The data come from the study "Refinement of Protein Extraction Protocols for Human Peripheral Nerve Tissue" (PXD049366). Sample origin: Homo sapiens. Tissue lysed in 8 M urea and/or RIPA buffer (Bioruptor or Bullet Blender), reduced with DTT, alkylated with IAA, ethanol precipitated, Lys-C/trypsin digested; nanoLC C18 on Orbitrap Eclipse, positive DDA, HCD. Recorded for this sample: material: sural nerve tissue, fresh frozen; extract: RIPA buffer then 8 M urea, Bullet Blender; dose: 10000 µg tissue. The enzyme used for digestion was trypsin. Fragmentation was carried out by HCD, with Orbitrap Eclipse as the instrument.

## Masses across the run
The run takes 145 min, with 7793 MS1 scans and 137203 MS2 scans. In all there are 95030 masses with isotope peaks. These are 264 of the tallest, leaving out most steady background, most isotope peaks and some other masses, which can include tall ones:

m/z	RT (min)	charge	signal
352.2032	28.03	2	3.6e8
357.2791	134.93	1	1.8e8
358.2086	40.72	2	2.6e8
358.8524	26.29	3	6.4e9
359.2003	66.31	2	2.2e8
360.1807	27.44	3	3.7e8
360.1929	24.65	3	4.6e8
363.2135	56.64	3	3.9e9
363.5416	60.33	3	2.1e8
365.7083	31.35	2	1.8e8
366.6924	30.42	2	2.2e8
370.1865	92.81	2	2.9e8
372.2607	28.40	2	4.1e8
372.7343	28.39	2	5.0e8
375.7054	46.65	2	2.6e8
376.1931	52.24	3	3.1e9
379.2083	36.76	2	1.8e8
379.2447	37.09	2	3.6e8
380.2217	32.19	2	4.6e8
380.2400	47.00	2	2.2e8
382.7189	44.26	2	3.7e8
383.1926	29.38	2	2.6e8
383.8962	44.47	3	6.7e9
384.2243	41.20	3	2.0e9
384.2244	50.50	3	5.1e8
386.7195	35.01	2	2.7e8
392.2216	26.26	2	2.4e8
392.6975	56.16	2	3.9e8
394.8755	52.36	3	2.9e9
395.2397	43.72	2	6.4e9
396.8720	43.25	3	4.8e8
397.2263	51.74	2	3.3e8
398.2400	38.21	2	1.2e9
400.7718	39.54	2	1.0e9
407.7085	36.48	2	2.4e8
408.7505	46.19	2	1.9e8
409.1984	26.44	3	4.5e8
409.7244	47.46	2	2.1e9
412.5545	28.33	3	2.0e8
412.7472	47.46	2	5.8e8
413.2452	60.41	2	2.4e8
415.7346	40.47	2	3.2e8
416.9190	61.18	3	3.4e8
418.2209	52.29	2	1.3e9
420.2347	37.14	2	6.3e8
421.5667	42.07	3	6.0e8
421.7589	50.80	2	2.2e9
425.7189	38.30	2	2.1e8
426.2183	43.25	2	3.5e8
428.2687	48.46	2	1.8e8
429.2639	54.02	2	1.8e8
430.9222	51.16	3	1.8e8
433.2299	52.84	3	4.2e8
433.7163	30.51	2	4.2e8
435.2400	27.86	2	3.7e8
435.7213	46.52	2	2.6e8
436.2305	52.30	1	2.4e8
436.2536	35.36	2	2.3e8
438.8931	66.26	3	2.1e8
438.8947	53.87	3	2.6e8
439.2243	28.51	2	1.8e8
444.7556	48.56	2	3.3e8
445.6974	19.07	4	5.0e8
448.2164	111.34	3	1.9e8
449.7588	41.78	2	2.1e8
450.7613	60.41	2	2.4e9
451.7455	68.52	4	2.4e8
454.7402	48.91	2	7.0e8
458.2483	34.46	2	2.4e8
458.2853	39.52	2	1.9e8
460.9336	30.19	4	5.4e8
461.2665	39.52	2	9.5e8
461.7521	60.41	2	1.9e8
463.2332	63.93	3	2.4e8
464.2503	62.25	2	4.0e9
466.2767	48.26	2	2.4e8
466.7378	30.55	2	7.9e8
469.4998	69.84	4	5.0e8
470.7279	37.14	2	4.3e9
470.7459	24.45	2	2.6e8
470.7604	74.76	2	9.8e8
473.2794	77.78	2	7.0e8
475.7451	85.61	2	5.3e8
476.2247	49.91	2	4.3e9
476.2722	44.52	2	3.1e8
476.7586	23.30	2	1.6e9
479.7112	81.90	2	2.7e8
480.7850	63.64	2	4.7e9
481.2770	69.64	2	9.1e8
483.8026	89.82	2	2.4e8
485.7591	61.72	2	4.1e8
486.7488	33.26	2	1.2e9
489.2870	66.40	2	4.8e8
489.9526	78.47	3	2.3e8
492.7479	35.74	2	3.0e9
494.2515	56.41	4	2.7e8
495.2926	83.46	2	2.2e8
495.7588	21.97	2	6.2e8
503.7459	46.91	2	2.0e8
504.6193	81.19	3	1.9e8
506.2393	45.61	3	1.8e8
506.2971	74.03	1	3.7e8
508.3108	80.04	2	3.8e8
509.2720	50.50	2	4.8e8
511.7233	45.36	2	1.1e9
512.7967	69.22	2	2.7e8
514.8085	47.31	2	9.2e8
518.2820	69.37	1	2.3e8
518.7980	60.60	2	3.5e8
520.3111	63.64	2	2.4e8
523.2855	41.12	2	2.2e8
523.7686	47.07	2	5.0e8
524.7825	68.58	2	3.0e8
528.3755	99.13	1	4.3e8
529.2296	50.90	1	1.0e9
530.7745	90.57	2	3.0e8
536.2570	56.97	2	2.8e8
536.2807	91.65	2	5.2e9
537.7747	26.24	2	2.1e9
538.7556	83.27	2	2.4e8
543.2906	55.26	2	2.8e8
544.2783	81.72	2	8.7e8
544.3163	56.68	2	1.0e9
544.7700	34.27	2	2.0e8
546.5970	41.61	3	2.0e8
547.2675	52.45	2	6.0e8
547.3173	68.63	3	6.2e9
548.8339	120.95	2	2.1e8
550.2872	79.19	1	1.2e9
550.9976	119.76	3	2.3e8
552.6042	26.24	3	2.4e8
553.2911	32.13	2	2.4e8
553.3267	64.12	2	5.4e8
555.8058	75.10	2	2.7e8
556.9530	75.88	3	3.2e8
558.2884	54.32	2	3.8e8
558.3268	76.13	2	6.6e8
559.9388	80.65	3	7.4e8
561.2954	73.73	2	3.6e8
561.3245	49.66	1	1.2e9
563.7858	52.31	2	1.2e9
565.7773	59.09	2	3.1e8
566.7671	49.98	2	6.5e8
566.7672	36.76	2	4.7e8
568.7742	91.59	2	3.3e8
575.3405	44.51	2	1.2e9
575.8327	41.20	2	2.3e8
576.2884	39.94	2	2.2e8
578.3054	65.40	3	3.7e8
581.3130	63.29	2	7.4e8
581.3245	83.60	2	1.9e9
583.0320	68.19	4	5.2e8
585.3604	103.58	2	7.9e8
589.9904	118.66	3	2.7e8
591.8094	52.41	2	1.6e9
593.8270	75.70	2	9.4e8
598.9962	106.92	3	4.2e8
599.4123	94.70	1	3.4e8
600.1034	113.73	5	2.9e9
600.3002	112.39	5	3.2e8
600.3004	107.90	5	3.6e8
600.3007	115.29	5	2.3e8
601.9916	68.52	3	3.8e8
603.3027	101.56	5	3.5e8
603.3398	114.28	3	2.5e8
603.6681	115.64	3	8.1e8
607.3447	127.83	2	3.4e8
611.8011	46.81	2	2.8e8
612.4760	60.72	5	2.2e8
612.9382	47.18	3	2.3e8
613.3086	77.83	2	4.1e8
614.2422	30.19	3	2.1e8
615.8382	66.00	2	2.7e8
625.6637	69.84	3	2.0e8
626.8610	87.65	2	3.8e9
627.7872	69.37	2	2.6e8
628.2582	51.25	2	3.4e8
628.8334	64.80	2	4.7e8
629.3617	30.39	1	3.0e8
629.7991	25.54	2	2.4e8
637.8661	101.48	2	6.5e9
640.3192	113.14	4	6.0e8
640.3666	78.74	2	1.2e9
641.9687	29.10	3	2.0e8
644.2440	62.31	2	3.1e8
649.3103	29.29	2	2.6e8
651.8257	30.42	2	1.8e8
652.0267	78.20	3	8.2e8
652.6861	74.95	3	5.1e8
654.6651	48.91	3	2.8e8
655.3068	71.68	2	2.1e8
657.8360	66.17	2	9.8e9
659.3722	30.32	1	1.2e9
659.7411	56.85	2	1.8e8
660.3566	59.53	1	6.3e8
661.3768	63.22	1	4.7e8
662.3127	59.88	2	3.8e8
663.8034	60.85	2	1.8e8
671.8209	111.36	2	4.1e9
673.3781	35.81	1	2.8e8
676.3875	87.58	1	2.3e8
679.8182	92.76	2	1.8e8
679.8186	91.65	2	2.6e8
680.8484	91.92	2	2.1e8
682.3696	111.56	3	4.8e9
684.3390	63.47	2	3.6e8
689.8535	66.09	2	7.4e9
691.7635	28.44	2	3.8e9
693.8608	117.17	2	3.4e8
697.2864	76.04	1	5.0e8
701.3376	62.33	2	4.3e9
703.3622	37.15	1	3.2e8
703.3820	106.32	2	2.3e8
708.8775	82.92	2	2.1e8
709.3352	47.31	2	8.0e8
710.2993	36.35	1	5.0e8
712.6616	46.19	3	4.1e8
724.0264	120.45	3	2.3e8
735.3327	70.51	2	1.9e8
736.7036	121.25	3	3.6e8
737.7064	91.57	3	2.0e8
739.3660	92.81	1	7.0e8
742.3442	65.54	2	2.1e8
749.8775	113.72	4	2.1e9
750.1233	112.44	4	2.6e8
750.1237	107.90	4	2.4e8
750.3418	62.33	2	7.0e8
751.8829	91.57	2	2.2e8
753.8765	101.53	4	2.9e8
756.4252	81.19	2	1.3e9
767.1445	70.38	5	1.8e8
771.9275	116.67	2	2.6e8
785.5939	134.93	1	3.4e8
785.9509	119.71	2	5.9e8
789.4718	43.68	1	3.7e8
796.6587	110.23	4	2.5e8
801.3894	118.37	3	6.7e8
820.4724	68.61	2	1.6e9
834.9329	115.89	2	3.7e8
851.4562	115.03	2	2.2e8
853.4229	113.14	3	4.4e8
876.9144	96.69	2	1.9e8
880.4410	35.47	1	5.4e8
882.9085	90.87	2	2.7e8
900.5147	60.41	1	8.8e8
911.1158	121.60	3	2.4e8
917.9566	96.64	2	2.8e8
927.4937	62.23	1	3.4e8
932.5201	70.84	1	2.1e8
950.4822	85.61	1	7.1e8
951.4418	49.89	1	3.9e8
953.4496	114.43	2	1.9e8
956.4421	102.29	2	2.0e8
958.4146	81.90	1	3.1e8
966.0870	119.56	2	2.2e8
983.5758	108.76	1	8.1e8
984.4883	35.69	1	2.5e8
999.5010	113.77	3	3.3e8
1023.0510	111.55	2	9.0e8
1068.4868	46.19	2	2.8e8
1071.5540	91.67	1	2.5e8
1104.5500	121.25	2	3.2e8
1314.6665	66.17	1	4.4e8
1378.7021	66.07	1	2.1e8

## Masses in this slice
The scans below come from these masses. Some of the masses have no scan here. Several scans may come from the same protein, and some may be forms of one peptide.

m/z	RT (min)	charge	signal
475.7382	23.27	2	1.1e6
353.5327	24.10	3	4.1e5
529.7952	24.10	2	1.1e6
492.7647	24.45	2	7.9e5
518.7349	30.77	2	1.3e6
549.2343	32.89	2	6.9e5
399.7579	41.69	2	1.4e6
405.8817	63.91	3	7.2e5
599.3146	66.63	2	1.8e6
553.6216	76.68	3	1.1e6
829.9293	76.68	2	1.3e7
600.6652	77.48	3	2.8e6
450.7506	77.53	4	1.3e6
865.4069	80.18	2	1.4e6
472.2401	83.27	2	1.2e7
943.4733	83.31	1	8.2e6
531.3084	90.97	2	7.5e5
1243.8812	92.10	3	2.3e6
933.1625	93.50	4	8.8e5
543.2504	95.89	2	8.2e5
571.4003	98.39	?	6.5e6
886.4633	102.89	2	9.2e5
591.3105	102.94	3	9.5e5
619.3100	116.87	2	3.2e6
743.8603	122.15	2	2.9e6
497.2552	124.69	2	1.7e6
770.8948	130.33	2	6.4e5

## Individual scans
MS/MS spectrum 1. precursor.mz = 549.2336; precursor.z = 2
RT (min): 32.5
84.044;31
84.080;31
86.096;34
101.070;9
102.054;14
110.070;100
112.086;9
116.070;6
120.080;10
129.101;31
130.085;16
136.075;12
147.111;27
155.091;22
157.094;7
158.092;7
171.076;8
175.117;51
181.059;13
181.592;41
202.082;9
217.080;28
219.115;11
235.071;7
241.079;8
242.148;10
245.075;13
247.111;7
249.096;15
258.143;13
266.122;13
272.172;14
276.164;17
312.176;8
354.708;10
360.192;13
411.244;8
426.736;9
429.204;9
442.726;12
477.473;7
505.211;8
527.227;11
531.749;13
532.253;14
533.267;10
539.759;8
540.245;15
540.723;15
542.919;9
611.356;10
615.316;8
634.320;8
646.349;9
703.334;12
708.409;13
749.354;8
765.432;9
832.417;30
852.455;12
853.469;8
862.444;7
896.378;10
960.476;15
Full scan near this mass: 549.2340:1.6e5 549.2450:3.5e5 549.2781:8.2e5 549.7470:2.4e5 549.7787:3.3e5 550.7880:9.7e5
Top hit: SNM(ox)DDMLQK
Conf.: likely
Lower-ranked matches: -
Source protein: Collagen alpha-1(XV) chain (COL15A1, P39059), if the peptide is right
Ions assigned:
147.111,y1
634.320,y5
749.354,y6
896.378,y7
202.082,b2
129.101,y1-H2O
130.085,y1-NH3
258.143,y2-NH3
540.723,parent-NH3(2+)
84.044,imm Q-NH3
84.080,imm K-NH3
86.096,imm L/I
101.070,imm Q

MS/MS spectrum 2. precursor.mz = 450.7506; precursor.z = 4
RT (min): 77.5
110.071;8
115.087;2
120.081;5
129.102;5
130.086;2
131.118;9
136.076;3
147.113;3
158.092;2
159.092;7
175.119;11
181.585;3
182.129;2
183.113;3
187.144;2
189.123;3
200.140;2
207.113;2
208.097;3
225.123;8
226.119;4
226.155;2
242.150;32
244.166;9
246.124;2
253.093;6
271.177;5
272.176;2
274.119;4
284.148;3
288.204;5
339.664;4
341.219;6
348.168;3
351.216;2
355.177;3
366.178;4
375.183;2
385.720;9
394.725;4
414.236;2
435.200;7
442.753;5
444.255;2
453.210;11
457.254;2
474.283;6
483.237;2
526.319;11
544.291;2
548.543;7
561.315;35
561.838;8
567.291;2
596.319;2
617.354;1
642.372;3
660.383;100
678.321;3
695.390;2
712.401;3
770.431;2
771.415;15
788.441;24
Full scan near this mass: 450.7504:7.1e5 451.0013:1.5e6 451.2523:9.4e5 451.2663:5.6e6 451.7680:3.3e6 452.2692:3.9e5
Top hit: HDISPQAPTHFLVIPK
Conf.: very likely
Lower-ranked matches: -
Source protein: Adenosine 5'-monophosphoramidase HINT1 (HINT1, P49773)
Ions assigned:
147.113,y1
244.166,y2
526.319,y9(2+)
351.216,y9(3+)
561.838,y10(2+)
253.093,b2
366.178,b3
453.210,b4
678.321,b6
339.664,b6(2+)
375.183,b7(2+)
129.102,y1-H2O
130.086,y1-NH3
226.155,y2-H2O
617.354,y11-NH3(2+)
348.168,b3-H2O
435.200,b4-H2O
110.071,imm H
120.081,imm F

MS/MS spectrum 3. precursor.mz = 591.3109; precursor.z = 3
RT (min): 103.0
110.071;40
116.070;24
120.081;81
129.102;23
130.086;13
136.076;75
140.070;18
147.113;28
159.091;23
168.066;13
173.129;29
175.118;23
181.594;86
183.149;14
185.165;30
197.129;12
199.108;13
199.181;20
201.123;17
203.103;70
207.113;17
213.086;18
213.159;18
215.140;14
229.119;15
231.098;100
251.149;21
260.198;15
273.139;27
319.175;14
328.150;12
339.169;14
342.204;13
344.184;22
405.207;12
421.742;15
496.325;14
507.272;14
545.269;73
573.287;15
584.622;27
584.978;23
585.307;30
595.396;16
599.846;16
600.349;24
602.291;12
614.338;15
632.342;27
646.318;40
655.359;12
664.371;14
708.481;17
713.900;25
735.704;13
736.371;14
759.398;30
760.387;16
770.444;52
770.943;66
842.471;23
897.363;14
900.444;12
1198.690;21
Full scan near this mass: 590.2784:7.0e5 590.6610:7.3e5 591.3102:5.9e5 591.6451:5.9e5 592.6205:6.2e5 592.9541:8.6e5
Top hit: SLNNQIETLLTPEGSR
Conf.: very likely
Lower-ranked matches: -
Source protein: Collagen alpha-2(I) chain (COL1A2, P08123)
Ions assigned:
175.118,y1
319.175,y3
545.269,y5
273.139,y5(2+)
646.318,y6
759.398,y7
201.123,b2
900.444,b8
173.129,a2
585.307,parent-H2O(3+)
Probably mixed in: TELVEPTEYLVVHLK/3 at m/z 590.66, with y1 147.113, b2 231.098, y2 260.198, b3 344.184, y4 496.325, y5 595.396, y6 708.481, y10 1198.690

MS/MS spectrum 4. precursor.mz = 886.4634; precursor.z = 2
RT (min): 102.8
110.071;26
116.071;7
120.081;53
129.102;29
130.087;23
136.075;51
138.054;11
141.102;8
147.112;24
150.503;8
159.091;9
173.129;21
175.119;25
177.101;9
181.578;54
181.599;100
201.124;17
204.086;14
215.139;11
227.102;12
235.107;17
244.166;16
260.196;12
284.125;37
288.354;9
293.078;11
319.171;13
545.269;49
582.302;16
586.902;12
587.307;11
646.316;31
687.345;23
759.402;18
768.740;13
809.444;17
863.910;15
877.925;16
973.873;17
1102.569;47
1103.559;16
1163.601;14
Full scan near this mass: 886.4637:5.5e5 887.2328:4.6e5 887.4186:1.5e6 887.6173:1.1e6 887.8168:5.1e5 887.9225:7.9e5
The same neutral mass as scan 3, at another charge and at about the same time. The peaks in common include that scan's b2, y1, y3, y5, y6 and y7.
Top hit: SLNNQIETLLTPEGSR
Conf.: very likely
Lower-ranked matches: -
Source protein: Collagen alpha-2(I) chain (COL1A2, P08123)
Ions assigned:
175.119,y1
319.171,y3
545.269,y5
646.316,y6
759.402,y7
1102.569,y10
201.124,b2
173.129,a2
284.125,internal-PEG

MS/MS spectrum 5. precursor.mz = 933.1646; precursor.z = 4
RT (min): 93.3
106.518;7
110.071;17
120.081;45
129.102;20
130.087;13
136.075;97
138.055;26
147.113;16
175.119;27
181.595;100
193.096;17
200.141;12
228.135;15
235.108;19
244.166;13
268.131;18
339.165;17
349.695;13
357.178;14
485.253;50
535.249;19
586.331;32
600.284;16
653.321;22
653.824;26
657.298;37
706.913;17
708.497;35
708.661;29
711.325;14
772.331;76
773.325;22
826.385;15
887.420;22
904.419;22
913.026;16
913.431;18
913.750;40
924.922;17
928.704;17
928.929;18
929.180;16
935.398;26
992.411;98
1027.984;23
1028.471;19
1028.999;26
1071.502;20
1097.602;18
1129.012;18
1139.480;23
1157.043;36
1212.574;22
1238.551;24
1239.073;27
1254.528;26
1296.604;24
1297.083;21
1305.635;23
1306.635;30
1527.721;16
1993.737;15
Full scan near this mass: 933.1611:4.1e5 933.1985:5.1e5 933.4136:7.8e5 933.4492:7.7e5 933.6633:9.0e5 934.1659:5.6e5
Top hit: none found

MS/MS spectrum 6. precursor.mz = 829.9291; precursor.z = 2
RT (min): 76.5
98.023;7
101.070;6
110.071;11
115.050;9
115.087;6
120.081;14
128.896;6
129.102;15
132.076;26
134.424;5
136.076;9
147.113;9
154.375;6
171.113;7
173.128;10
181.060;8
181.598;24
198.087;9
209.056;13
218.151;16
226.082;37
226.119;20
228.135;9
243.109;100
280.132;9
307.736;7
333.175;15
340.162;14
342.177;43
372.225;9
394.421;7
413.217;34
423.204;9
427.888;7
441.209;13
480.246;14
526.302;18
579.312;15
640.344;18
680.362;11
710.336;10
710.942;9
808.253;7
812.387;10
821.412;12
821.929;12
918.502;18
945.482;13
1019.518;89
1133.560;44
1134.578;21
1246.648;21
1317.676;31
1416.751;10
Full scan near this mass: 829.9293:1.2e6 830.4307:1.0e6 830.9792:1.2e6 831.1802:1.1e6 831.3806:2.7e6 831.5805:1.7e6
Top hit: NQVALNPQNTVFDAK
Conf.: near certain
Lower-ranked matches: -
Source protein: Heat shock 70 kDa protein 1A (HSPA1A, P0DMV8)
Ions assigned:
147.113,y1
218.151,y2
333.175,y3
480.246,y4
579.312,y5
680.362,y6
1019.518,y9
1133.560,y10
1246.648,y11
1317.676,y12
1416.751,y13
243.109,b2
342.177,b3
413.217,b4
526.302,b5
640.344,b6
129.102,y1-H2O
226.082,b2-NH3
821.412,parent-NH3(2+)
171.113,internal-VA
226.119,internal-PQ
228.135,internal-QV
340.162,internal-NPQ
441.209,internal-PQNT
101.070,imm Q
120.081,imm F

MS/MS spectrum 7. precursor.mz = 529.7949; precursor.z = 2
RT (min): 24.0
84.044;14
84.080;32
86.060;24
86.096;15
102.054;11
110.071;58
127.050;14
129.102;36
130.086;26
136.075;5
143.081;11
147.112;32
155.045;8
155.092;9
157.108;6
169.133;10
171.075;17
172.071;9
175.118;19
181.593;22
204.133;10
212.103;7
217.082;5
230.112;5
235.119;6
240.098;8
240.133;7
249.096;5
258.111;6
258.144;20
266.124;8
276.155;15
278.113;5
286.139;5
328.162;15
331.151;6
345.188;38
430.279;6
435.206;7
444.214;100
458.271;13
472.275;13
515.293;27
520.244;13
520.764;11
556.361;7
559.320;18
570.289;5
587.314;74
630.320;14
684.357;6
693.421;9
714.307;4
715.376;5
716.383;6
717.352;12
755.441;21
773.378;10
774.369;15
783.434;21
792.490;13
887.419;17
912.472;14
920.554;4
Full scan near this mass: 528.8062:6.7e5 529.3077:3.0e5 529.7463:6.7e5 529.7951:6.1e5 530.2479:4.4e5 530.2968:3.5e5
Top hit: RSTLEPVEK
Conf.: near certain
Lower-ranked matches: -
Source protein: Heat shock 70 kDa protein 1A (HSPA1A, P0DMV8) (or a close relative)
Ions assigned:
147.112,y1
276.155,y2
472.275,y4
345.188,b3
458.271,b4
587.314,b5
783.434,b7
912.472,b8
129.102,y1-H2O
130.086,y1-NH3
258.144,y2-H2O
328.162,b3-NH3
570.289,b5-NH3
430.279,a4
559.320,a5
755.441,a7
84.044,imm E-H2O
84.080,imm K-NH3
86.096,imm L/I
102.054,imm E

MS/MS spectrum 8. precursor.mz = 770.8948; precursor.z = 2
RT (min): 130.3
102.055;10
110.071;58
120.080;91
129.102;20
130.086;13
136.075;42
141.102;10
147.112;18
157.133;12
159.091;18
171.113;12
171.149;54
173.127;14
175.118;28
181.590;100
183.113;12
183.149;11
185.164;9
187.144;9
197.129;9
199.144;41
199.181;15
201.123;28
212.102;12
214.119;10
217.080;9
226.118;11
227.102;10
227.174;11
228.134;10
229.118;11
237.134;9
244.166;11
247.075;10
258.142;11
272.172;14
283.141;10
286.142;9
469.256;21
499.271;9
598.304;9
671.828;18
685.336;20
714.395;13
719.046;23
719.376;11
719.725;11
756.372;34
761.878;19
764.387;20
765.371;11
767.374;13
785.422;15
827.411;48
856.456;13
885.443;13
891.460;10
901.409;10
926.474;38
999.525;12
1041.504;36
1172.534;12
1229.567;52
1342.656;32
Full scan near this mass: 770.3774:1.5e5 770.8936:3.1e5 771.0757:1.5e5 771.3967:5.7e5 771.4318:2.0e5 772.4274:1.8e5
Top hit: VVIGMDVAASEFFR
Conf.: near certain
Lower-ranked matches: -
Source protein: Alpha-enolase (ENO1, P06733)
Ions assigned:
175.118,y1
469.256,y3
598.304,y4
685.336,y5
756.372,y6
827.411,y7
926.474,y8
1041.504,y9
1172.534,y10
1229.567,y11
1342.656,y12
671.828,y12(2+)
199.144,b2
714.395,b7
785.422,b8
856.456,b9
171.149,a2
761.878,parent-H2O(2+)
171.113,internal-IG
217.080,internal-SE
247.075,internal-MD
286.142,internal-DVA
102.055,imm E
120.080,imm F

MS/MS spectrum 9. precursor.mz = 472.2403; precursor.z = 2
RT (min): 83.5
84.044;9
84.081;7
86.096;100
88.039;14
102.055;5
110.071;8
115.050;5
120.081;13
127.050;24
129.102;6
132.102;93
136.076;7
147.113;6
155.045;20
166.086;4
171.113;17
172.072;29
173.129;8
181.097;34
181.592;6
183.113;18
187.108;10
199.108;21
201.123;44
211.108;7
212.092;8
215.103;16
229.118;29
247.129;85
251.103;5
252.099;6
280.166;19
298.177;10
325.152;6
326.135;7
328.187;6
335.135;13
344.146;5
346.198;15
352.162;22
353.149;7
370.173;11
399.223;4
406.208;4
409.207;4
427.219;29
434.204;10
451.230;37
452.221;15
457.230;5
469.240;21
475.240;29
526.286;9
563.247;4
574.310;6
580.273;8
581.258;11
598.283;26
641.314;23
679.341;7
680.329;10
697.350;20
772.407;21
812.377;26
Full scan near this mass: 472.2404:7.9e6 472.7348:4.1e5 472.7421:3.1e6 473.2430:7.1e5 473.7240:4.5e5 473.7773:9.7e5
Top hit: GNPTVEVDL
Conf.: near certain
Lower-ranked matches: -
Source protein: Alpha-enolase (ENO1, P06733) (or a close relative)
Ions assigned:
132.102,y1
247.129,y2
346.198,y3
475.240,y4
574.310,y5
772.407,y7
172.072,b2
370.173,b4
469.240,b5
598.283,b6
697.350,b7
812.377,b8
229.118,y2-H2O
328.187,y3-H2O
457.230,y4-H2O
155.045,b2-NH3
252.099,b3-NH3
352.162,b4-H2O
353.149,b4-NH3
451.230,b5-H2O
580.273,b6-H2O
581.258,b6-NH3
679.341,b7-H2O
680.329,b7-NH3
171.113,internal-PT-CO
173.129,internal-TV-CO
181.097,internal-PT-H2O
183.113,internal-TV-H2O
187.108,internal-VD-CO
199.108,internal-PT
201.123,internal-TV
215.103,internal-VD
280.166,internal-PTV-H2O
298.177,internal-PTV
326.135,internal-EVD-H2O
344.146,internal-EVD
427.219,internal-PTVE
526.286,internal-PTVEV
641.314,internal-PTVEVD
84.044,imm E-H2O
86.096,imm L/I
88.039,imm D
102.055,imm E

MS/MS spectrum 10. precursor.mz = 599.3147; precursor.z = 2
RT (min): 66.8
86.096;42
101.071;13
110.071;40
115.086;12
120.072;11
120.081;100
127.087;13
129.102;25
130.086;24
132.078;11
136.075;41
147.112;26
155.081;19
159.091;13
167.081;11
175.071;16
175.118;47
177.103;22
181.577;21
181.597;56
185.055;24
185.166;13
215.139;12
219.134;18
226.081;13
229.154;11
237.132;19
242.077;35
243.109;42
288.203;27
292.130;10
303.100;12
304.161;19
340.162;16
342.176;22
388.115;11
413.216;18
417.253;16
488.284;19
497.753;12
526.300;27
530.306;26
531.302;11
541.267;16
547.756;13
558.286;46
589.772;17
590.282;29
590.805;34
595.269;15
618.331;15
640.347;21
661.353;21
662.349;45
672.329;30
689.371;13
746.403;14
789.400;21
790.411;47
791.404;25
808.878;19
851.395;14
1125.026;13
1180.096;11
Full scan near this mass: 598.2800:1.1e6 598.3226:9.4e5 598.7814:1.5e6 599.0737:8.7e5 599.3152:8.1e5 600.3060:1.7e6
Against scan 6, the neutral mass is about 461.23 Da lighter. Recurring here: that scan's b2, b3, b4, b5 and b6. Shifted by that mass: scan 6's y6 to 219.134 (y2 here), y9 to 558.286 (y5 here), y10 to 672.329 (y6 here).
Top hit: NQVALNPQNTV
Conf.: near certain
Lower-ranked matches: -
Source protein: Heat shock 70 kDa protein 1A (HSPA1A, P0DMV8)
Ions assigned:
219.134,y2
558.286,y5
672.329,y6
243.109,b2
342.176,b3
413.216,b4
526.300,b5
640.347,b6
541.267,y5-NH3
226.081,b2-NH3
590.805,parent-NH3(2+)
340.162,internal-NPQ
86.096,imm L/I
101.071,imm Q

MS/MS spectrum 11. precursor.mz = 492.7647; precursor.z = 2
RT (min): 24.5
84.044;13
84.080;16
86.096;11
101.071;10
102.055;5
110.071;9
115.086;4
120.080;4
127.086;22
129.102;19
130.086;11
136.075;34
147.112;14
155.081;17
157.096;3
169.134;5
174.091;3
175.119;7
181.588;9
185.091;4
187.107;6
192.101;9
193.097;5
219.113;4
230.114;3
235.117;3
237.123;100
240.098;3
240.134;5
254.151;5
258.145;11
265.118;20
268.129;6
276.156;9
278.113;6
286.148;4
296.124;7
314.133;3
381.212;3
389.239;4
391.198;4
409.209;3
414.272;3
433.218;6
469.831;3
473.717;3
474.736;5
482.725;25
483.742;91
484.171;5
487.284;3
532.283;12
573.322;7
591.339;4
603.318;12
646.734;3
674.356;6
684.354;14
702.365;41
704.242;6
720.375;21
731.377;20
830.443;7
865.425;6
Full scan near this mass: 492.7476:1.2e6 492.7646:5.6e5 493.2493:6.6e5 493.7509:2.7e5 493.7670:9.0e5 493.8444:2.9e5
Top hit: GPVGAAGATGAR
Conf.: near certain
Lower-ranked matches: -
Source protein: Collagen alpha-2(I) chain (COL1A2, P08123)
Ions assigned:
175.119,y1
532.283,y6
603.318,y7
674.356,y8
731.377,y9
830.443,y10
155.081,b2
254.151,b3
286.148,y3-NH3
127.086,a2

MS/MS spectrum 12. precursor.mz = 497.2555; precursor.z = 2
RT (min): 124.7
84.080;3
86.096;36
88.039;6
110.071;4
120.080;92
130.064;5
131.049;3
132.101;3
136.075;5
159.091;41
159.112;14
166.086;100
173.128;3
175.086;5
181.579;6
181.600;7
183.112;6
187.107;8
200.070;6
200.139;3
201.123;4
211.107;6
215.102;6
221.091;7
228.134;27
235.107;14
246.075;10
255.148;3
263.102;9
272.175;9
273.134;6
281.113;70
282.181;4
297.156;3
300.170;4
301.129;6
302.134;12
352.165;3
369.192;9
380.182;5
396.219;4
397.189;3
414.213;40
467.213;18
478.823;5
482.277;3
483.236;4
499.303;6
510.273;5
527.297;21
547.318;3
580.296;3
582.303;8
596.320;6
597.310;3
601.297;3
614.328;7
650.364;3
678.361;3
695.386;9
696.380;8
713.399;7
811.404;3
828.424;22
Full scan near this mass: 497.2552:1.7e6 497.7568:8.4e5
Top hit: LNWLSVDF
Conf.: near certain
Lower-ranked matches: -
Source protein: Prostaglandin E synthase 3 (PTGES3, Q15185)
Ions assigned:
166.086,y1
281.113,y2
380.182,y3
467.213,y4
580.296,y5
228.134,b2
414.213,b3
527.297,b4
614.328,b5
713.399,b6
828.424,b7
263.102,y2-H2O
211.107,b2-NH3
397.189,b3-NH3
510.273,b4-NH3
596.320,b5-H2O
695.386,b6-H2O
811.404,b7-NH3
200.139,a2
499.303,a4
159.112,internal-SV-CO
173.128,internal-LS-CO
183.112,internal-LS-H2O
187.107,internal-SV
201.123,internal-LS
215.102,internal-VD
272.175,internal-WL-CO
273.134,internal-NW-CO
300.170,internal-WL
301.129,internal-NW
302.134,internal-SVD
86.096,imm L/I
88.039,imm D
120.080,imm F
159.091,imm W

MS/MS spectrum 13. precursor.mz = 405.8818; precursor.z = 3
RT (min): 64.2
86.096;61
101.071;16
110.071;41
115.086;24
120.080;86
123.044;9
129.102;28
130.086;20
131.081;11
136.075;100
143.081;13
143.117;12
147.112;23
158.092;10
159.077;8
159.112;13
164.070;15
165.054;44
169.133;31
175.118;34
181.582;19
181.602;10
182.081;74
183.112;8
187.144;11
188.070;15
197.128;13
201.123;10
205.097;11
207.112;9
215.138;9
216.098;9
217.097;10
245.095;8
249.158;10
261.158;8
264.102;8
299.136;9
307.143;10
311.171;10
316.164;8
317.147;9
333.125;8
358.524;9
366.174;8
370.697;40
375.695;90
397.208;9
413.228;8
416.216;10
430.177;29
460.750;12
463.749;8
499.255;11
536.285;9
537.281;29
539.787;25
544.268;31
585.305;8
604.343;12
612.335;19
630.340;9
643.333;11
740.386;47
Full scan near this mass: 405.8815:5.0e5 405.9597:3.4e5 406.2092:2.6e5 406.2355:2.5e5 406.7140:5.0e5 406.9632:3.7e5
Top hit: AAFSVPVMTHR
Conf.: near certain
Lower-ranked matches: -
Source protein: Collagen alpha-1(XV) chain (COL15A1, P39059)
Ions assigned:
175.118,y1
413.228,y3
544.268,y4
643.333,y5
740.386,y6
370.697,y6(2+)
463.749,y8(2+)
537.281,y9(2+)
358.524,y9(3+)
143.081,b2
158.092,y1-NH3
115.086,a2
110.071,imm H
120.080,imm F

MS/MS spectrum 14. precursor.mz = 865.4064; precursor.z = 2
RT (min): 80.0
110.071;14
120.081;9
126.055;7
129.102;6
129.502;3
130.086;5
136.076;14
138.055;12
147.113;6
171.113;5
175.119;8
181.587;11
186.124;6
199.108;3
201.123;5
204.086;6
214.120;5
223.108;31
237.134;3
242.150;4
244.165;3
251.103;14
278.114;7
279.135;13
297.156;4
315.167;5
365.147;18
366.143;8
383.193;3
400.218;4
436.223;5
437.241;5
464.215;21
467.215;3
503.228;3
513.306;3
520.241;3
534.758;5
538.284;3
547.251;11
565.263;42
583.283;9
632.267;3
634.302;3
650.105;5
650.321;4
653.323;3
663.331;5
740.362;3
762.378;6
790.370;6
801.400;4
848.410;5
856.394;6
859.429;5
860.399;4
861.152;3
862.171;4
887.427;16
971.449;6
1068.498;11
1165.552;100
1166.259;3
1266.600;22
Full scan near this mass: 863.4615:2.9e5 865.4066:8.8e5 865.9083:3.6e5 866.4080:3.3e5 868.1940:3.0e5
Top hit: SYNVTPPPIEESHPY
Conf.: near certain
Lower-ranked matches: -
Source protein: Bisphosphoglycerate mutase (BPGM, P07738)
Ions assigned:
279.135,y2
503.228,y4
632.267,y5
971.449,y8
1068.498,y9
534.758,y9(2+)
1165.552,y10
583.283,y10(2+)
1266.600,y11
740.362,y13(2+)
251.103,b2
365.147,b3
464.215,b4
565.263,b5
547.251,b5-H2O
223.108,a2
436.223,a4
856.394,parent-H2O(2+)
171.113,internal-TP-CO
186.124,internal-NV-CO
199.108,internal-TP
201.123,internal-VT
214.120,internal-NV
278.114,internal-YN
297.156,internal-NVT-H2O
315.167,internal-NVT
437.241,internal-PPIE
110.071,imm H
136.076,imm Y

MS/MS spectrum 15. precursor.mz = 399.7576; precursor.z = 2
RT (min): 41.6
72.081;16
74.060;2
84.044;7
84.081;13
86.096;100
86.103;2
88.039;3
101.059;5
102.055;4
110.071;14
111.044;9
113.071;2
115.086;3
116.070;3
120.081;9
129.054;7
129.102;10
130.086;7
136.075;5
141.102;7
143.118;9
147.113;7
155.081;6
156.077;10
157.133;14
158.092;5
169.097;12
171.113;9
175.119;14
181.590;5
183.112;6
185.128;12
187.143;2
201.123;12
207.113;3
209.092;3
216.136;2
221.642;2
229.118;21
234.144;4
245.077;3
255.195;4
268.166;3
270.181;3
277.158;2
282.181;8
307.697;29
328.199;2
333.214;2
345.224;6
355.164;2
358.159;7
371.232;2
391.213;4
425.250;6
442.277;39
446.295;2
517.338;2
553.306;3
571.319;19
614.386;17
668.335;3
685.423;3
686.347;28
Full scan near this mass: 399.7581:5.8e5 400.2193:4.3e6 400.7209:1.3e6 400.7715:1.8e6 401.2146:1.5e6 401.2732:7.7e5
Top hit: IAPALVSK
Conf.: near certain
Lower-ranked matches: -
Source protein: Alpha-enolase (ENO1, P06733)
Ions assigned:
147.113,y1
234.144,y2
333.214,y3
446.295,y4
517.338,y5
614.386,y6
307.697,y6(2+)
685.423,y7
185.128,b2
282.181,b3
129.102,y1-H2O
130.086,y1-NH3
216.136,y2-H2O
157.133,a2
72.081,imm V
84.081,imm K-NH3
86.096,imm L/I

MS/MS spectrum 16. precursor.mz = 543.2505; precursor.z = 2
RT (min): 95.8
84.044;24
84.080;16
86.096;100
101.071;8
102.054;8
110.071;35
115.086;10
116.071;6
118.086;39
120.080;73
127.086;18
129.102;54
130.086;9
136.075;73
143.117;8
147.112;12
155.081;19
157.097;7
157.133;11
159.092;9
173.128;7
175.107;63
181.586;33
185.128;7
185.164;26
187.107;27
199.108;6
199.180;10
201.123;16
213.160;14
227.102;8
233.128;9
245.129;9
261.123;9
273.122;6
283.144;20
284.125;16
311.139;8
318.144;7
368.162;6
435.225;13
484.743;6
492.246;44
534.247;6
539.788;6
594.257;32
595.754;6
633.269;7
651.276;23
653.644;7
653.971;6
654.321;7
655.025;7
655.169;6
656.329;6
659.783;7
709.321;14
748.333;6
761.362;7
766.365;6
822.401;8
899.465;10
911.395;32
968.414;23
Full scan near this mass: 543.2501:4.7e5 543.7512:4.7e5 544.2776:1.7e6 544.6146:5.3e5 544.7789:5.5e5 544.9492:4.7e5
Top hit: FYGPEGPYGV
Conf.: near certain
Lower-ranked matches: -
Source protein: Membrane-associated progesterone receptor component 1 (PGRMC1, O00264)
Ions assigned:
118.086,y1
175.107,y2
435.225,y4
492.246,y5
311.139,b2
368.162,b3
594.257,b5
651.276,b6
748.333,b7
911.395,b8
968.414,b9
157.097,y2-H2O
633.269,b6-H2O
283.144,a2
534.247,parent-H2O(2+)
127.086,internal-GP-CO
155.081,internal-GP
199.108,internal-PE-CO
227.102,internal-PE
233.128,internal-PY-CO
261.123,internal-PY
284.125,internal-GPE
318.144,internal-YGP
84.044,imm E-H2O
102.054,imm E
120.080,imm F
136.075,imm Y

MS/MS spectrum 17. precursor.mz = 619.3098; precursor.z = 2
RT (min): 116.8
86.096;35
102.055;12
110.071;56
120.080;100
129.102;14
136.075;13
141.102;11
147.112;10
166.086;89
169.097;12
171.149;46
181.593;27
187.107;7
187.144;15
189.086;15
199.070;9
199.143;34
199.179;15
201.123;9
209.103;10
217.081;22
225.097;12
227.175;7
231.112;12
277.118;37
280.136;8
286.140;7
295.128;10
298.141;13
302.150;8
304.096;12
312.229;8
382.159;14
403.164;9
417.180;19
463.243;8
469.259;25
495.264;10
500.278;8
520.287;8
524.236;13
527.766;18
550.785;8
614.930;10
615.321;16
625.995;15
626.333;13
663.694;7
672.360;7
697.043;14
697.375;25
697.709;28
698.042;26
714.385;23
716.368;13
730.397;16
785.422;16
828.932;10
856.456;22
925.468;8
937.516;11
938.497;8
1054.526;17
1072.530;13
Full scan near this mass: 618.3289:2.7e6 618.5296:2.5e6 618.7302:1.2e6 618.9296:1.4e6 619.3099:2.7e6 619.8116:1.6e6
Relative to scan 8, the neutral mass is about 303.17 Da lighter. The peaks in common include scan 8's b2, b7, b8 and b9. Moved by the same mass: scan 8's y3 to 166.086 (y1 here), y4 to 295.128 (y2 here), y5 to 382.159 (y3 here), y7 to 524.236 (y5 here).
Top hit: VVIGMDVAASEF
Conf.: near certain
Lower-ranked matches: -
Source protein: Alpha-enolase (ENO1, P06733) (or a close relative)
Ions assigned:
166.086,y1
295.128,y2
382.159,y3
524.236,y5
199.143,b2
312.229,b3
615.321,b6
714.385,b7
785.422,b8
856.456,b9
1072.530,b11
277.118,y2-H2O
925.468,b10-H2O
1054.526,b11-H2O
171.149,a2
189.086,internal-SE-CO
199.070,internal-SE-H2O
217.081,internal-SE
286.140,internal-DVA
302.150,internal-IGM
304.096,internal-GMD
403.164,internal-GMDV
417.180,internal-IGMD
86.096,imm L/I
102.055,imm E
120.080,imm F

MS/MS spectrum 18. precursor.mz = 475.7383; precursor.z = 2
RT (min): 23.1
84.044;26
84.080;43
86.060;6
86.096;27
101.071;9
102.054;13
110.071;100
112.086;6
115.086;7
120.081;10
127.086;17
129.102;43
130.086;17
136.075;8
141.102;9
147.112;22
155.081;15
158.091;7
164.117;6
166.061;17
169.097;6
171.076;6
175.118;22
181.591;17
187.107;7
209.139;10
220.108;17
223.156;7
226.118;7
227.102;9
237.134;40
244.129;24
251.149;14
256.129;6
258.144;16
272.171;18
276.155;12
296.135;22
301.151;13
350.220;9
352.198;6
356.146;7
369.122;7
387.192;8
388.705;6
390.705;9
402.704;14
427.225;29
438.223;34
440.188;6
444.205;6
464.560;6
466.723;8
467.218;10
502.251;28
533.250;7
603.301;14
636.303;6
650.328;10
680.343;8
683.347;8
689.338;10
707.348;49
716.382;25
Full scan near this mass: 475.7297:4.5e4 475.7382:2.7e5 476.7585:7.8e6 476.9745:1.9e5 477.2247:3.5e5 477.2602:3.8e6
Top hit: TGHPGTVGPAG
Conf.: near certain
Lower-ranked matches: -
Source protein: Collagen alpha-2(I) chain (COL1A2, P08123)
Ions assigned:
244.129,y3
301.151,y4
296.135,b3
650.328,b7
707.348,b8
402.704,b9(2+)
438.223,b10(2+)
226.118,y3-H2O
533.250,b6-H2O
689.338,b8-H2O
256.129,internal-PGT
258.144,internal-GTV
110.071,imm H

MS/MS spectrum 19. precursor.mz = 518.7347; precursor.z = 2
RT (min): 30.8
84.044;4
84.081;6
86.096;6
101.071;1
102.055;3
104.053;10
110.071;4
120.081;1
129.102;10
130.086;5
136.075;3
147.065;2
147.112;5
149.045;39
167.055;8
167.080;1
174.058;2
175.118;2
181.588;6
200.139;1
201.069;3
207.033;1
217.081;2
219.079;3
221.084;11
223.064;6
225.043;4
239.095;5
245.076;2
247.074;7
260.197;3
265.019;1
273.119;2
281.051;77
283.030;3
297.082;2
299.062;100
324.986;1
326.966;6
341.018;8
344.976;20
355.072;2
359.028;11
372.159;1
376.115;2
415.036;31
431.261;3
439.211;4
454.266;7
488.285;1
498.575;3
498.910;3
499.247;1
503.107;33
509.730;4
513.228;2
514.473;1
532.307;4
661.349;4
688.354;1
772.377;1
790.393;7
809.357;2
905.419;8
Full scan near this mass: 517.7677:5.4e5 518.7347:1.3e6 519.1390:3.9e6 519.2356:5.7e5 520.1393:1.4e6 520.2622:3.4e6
Top hit: MDEETGNLK
Conf.: very likely
Lower-ranked matches: -
Source protein: Collagen alpha-2(I) chain (COL1A2, P08123)
Ions assigned:
147.112,y1
260.197,y2
431.261,y4
532.307,y5
661.349,y6
790.393,y7
905.419,y8
247.074,b2
376.115,b3
129.102,y1-H2O
130.086,y1-NH3
772.377,y7-H2O
219.079,a2
509.730,parent-H2O(2+)
84.044,imm E-H2O
84.081,imm K-NH3
86.096,imm L/I
102.055,imm E
104.053,imm M

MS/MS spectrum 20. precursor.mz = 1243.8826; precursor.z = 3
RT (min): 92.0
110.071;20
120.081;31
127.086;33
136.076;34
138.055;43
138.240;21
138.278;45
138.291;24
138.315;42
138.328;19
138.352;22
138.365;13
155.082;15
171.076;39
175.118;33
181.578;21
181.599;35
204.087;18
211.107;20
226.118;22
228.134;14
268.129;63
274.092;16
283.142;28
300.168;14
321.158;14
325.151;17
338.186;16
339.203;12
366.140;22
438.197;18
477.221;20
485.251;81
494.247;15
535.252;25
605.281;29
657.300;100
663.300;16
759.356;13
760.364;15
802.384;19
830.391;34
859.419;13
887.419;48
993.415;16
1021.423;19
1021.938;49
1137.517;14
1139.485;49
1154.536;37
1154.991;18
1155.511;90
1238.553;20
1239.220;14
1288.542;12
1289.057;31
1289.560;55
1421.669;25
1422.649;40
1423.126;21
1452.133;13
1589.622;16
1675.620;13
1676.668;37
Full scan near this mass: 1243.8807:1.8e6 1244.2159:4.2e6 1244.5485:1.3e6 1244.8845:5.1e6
Top hit: GPQGHQGPAGPP(ox)GPP(ox)GP(ox)PGPP(ox)GVSGGGYDFGYDGDFYR
Conf.: long shot
Lower-ranked matches: GPQGHQGPAGPP(ox)GPP(ox)GPP(ox)GP(ox)PGVSGGGYDFGYDGDFYR [long shot]; GPQGHQGPAGPP(ox)GPP(ox)GPPGP(ox)P(ox)GVSGGGYDFGYDGDFYR [long shot]; GPQGHQGPAGPP(ox)GPP(ox)GP(ox)P(ox)GPPGVSGGGYDFGYDGDFYR [long shot]
The fragments leave the site open.
Source protein: Collagen alpha-2(I) chain (COL1A2, P08123), if the peptide is right
Ions assigned for the first candidate:
175.118,y1
338.186,y2
485.251,y3
657.300,y5
1139.485,y9
1021.423,y19(2+)
1154.991,y22(2+)
1288.542,y25(2+)
155.082,b2
283.142,b3
477.221,b5
605.281,b6
759.356,b8
830.391,b9
887.419,b10
1154.536,b13
1421.669,b16
1238.553,b28(2+)
321.158,y2-NH3
1137.517,b13-NH3
127.086,a2
859.419,a10
171.076,internal-P(ox)G
211.107,internal-PP(ox)
226.118,internal-PQ
268.129,internal-GPP(ox)
325.151,internal-GPP(ox)G
438.197,internal-P(ox)GPP(ox)G
535.252,internal-PP(ox)GPP(ox)G
110.071,imm H
120.081,imm F
136.076,imm Y

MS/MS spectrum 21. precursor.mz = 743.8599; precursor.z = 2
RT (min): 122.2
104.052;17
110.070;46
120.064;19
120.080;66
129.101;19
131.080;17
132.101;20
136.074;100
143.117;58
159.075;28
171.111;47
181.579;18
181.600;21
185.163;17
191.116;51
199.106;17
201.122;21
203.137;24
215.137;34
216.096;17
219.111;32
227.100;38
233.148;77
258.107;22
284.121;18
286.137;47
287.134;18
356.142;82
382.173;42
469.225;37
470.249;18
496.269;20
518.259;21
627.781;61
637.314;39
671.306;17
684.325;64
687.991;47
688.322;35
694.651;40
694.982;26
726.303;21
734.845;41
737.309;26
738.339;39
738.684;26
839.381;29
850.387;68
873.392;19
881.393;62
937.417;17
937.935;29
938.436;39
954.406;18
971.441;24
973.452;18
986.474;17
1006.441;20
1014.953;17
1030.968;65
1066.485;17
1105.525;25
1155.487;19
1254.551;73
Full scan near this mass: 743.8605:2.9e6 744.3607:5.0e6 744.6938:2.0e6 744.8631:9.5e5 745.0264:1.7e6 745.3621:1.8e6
Top hit: AFYPEEISSMVLT
Conf.: near certain
Lower-ranked matches: -
Source protein: Heat shock 70 kDa protein 1A (HSPA1A, P0DMV8) (or a close relative)
Ions assigned:
120.064,y1
233.148,y2
637.314,y6
1105.525,y10
219.111,b2
382.173,b3
737.309,b6
850.387,b7
937.417,b8
1155.487,b10
1254.551,b11
215.137,y2-H2O
1006.441,b9-H2O
191.116,a2
734.845,parent-H2O(2+)
356.142,internal-PEE
469.225,internal-PEEI
104.052,imm M
120.080,imm F
136.074,imm Y

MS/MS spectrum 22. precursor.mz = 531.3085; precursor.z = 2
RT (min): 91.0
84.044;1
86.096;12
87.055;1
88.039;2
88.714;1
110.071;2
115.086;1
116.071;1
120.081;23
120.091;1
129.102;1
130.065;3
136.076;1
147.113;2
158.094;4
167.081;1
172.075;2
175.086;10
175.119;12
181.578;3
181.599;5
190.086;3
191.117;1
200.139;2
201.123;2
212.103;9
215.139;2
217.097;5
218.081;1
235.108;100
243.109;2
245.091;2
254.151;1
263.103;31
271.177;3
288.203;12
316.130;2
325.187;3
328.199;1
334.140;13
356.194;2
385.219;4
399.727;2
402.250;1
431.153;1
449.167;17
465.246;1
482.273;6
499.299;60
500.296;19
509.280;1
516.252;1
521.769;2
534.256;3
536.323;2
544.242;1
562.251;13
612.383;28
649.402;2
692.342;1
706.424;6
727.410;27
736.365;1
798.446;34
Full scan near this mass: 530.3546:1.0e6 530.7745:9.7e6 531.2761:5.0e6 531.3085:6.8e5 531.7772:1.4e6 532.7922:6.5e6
Top hit: AGNLGLTFLR
Conf.: very likely
Lower-ranked matches: -
Source protein: N-acetylmuramoyl-L-alanine amidase (PGLYRP2, Q96PD5)
Ions assigned:
175.119,y1
288.203,y2
536.323,y4
649.402,y5
706.424,y6
243.109,b3
356.194,b4
158.094,y1-NH3
271.177,y2-NH3
328.199,a4
86.096,imm L/I
87.055,imm N
120.081,imm F

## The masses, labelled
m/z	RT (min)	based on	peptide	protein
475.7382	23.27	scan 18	TGHPGTVGPAG	COL1A2
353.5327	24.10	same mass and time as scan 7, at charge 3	RSTLEPVEK	HSPA1A (or a close relative)
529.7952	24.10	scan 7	RSTLEPVEK	HSPA1A (or a close relative)
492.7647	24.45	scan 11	GPVGAAGATGAR	COL1A2
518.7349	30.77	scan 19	MDEETGNLK	COL1A2
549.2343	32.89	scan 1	SNM(ox)DDMLQK (uncertain)	COL15A1, if the peptide is right
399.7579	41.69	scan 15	IAPALVSK	ENO1
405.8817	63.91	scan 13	AAFSVPVMTHR	COL15A1
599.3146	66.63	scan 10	NQVALNPQNTV	HSPA1A
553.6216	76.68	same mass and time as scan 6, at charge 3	NQVALNPQNTVFDAK	HSPA1A
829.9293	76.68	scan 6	NQVALNPQNTVFDAK	HSPA1A
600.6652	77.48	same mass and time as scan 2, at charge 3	HDISPQAPTHFLVIPK	HINT1
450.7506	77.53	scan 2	HDISPQAPTHFLVIPK	HINT1
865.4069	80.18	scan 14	SYNVTPPPIEESHPY	BPGM
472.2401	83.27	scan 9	GNPTVEVDL	ENO1 (or a close relative)
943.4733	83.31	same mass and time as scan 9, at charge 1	GNPTVEVDL	ENO1 (or a close relative)
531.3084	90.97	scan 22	AGNLGLTFLR	PGLYRP2
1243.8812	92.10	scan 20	GPQGHQGPAGPP(ox)GPP(ox)GP(ox)PGPP(ox)GVSGGGYDFGYDGDFYR (only a guess)	COL1A2, if the peptide is right
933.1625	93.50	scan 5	not assigned	-
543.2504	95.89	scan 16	FYGPEGPYGV	PGRMC1
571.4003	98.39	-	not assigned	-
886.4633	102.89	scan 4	SLNNQIETLLTPEGSR	COL1A2
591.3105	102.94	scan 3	SLNNQIETLLTPEGSR	COL1A2
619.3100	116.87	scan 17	VVIGMDVAASEF	ENO1 (or a close relative)
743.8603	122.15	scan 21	AFYPEEISSMVLT	HSPA1A (or a close relative)
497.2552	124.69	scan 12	LNWLSVDF	PTGES3
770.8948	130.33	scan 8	VVIGMDVAASEFFR	ENO1

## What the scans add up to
- Scans 3, 4, 11, 18 and 19: 4 peptides of Collagen alpha-2(I) chain (COL1A2, P08123). These scans cover residues 331-342, 1068-1078, 1141-1156 and 1279-1287 of its 1366 residues. Scan 20 may belong here too.
- Scans 6, 7, 10 and 21: 4 peptides of Heat shock 70 kDa protein 1A (HSPA1A, P0DMV8). These scans cover residues 57-71, 113-125 and 311-319 of its 641 residues. 2 of the peptides could also come from a close relative.
- Scans 8, 9, 15 and 17: 4 peptides of Alpha-enolase (ENO1, P06733). These scans cover residues 16-24, 73-80 and 240-253 of its 434 residues. 2 of the peptides could also come from a close relative.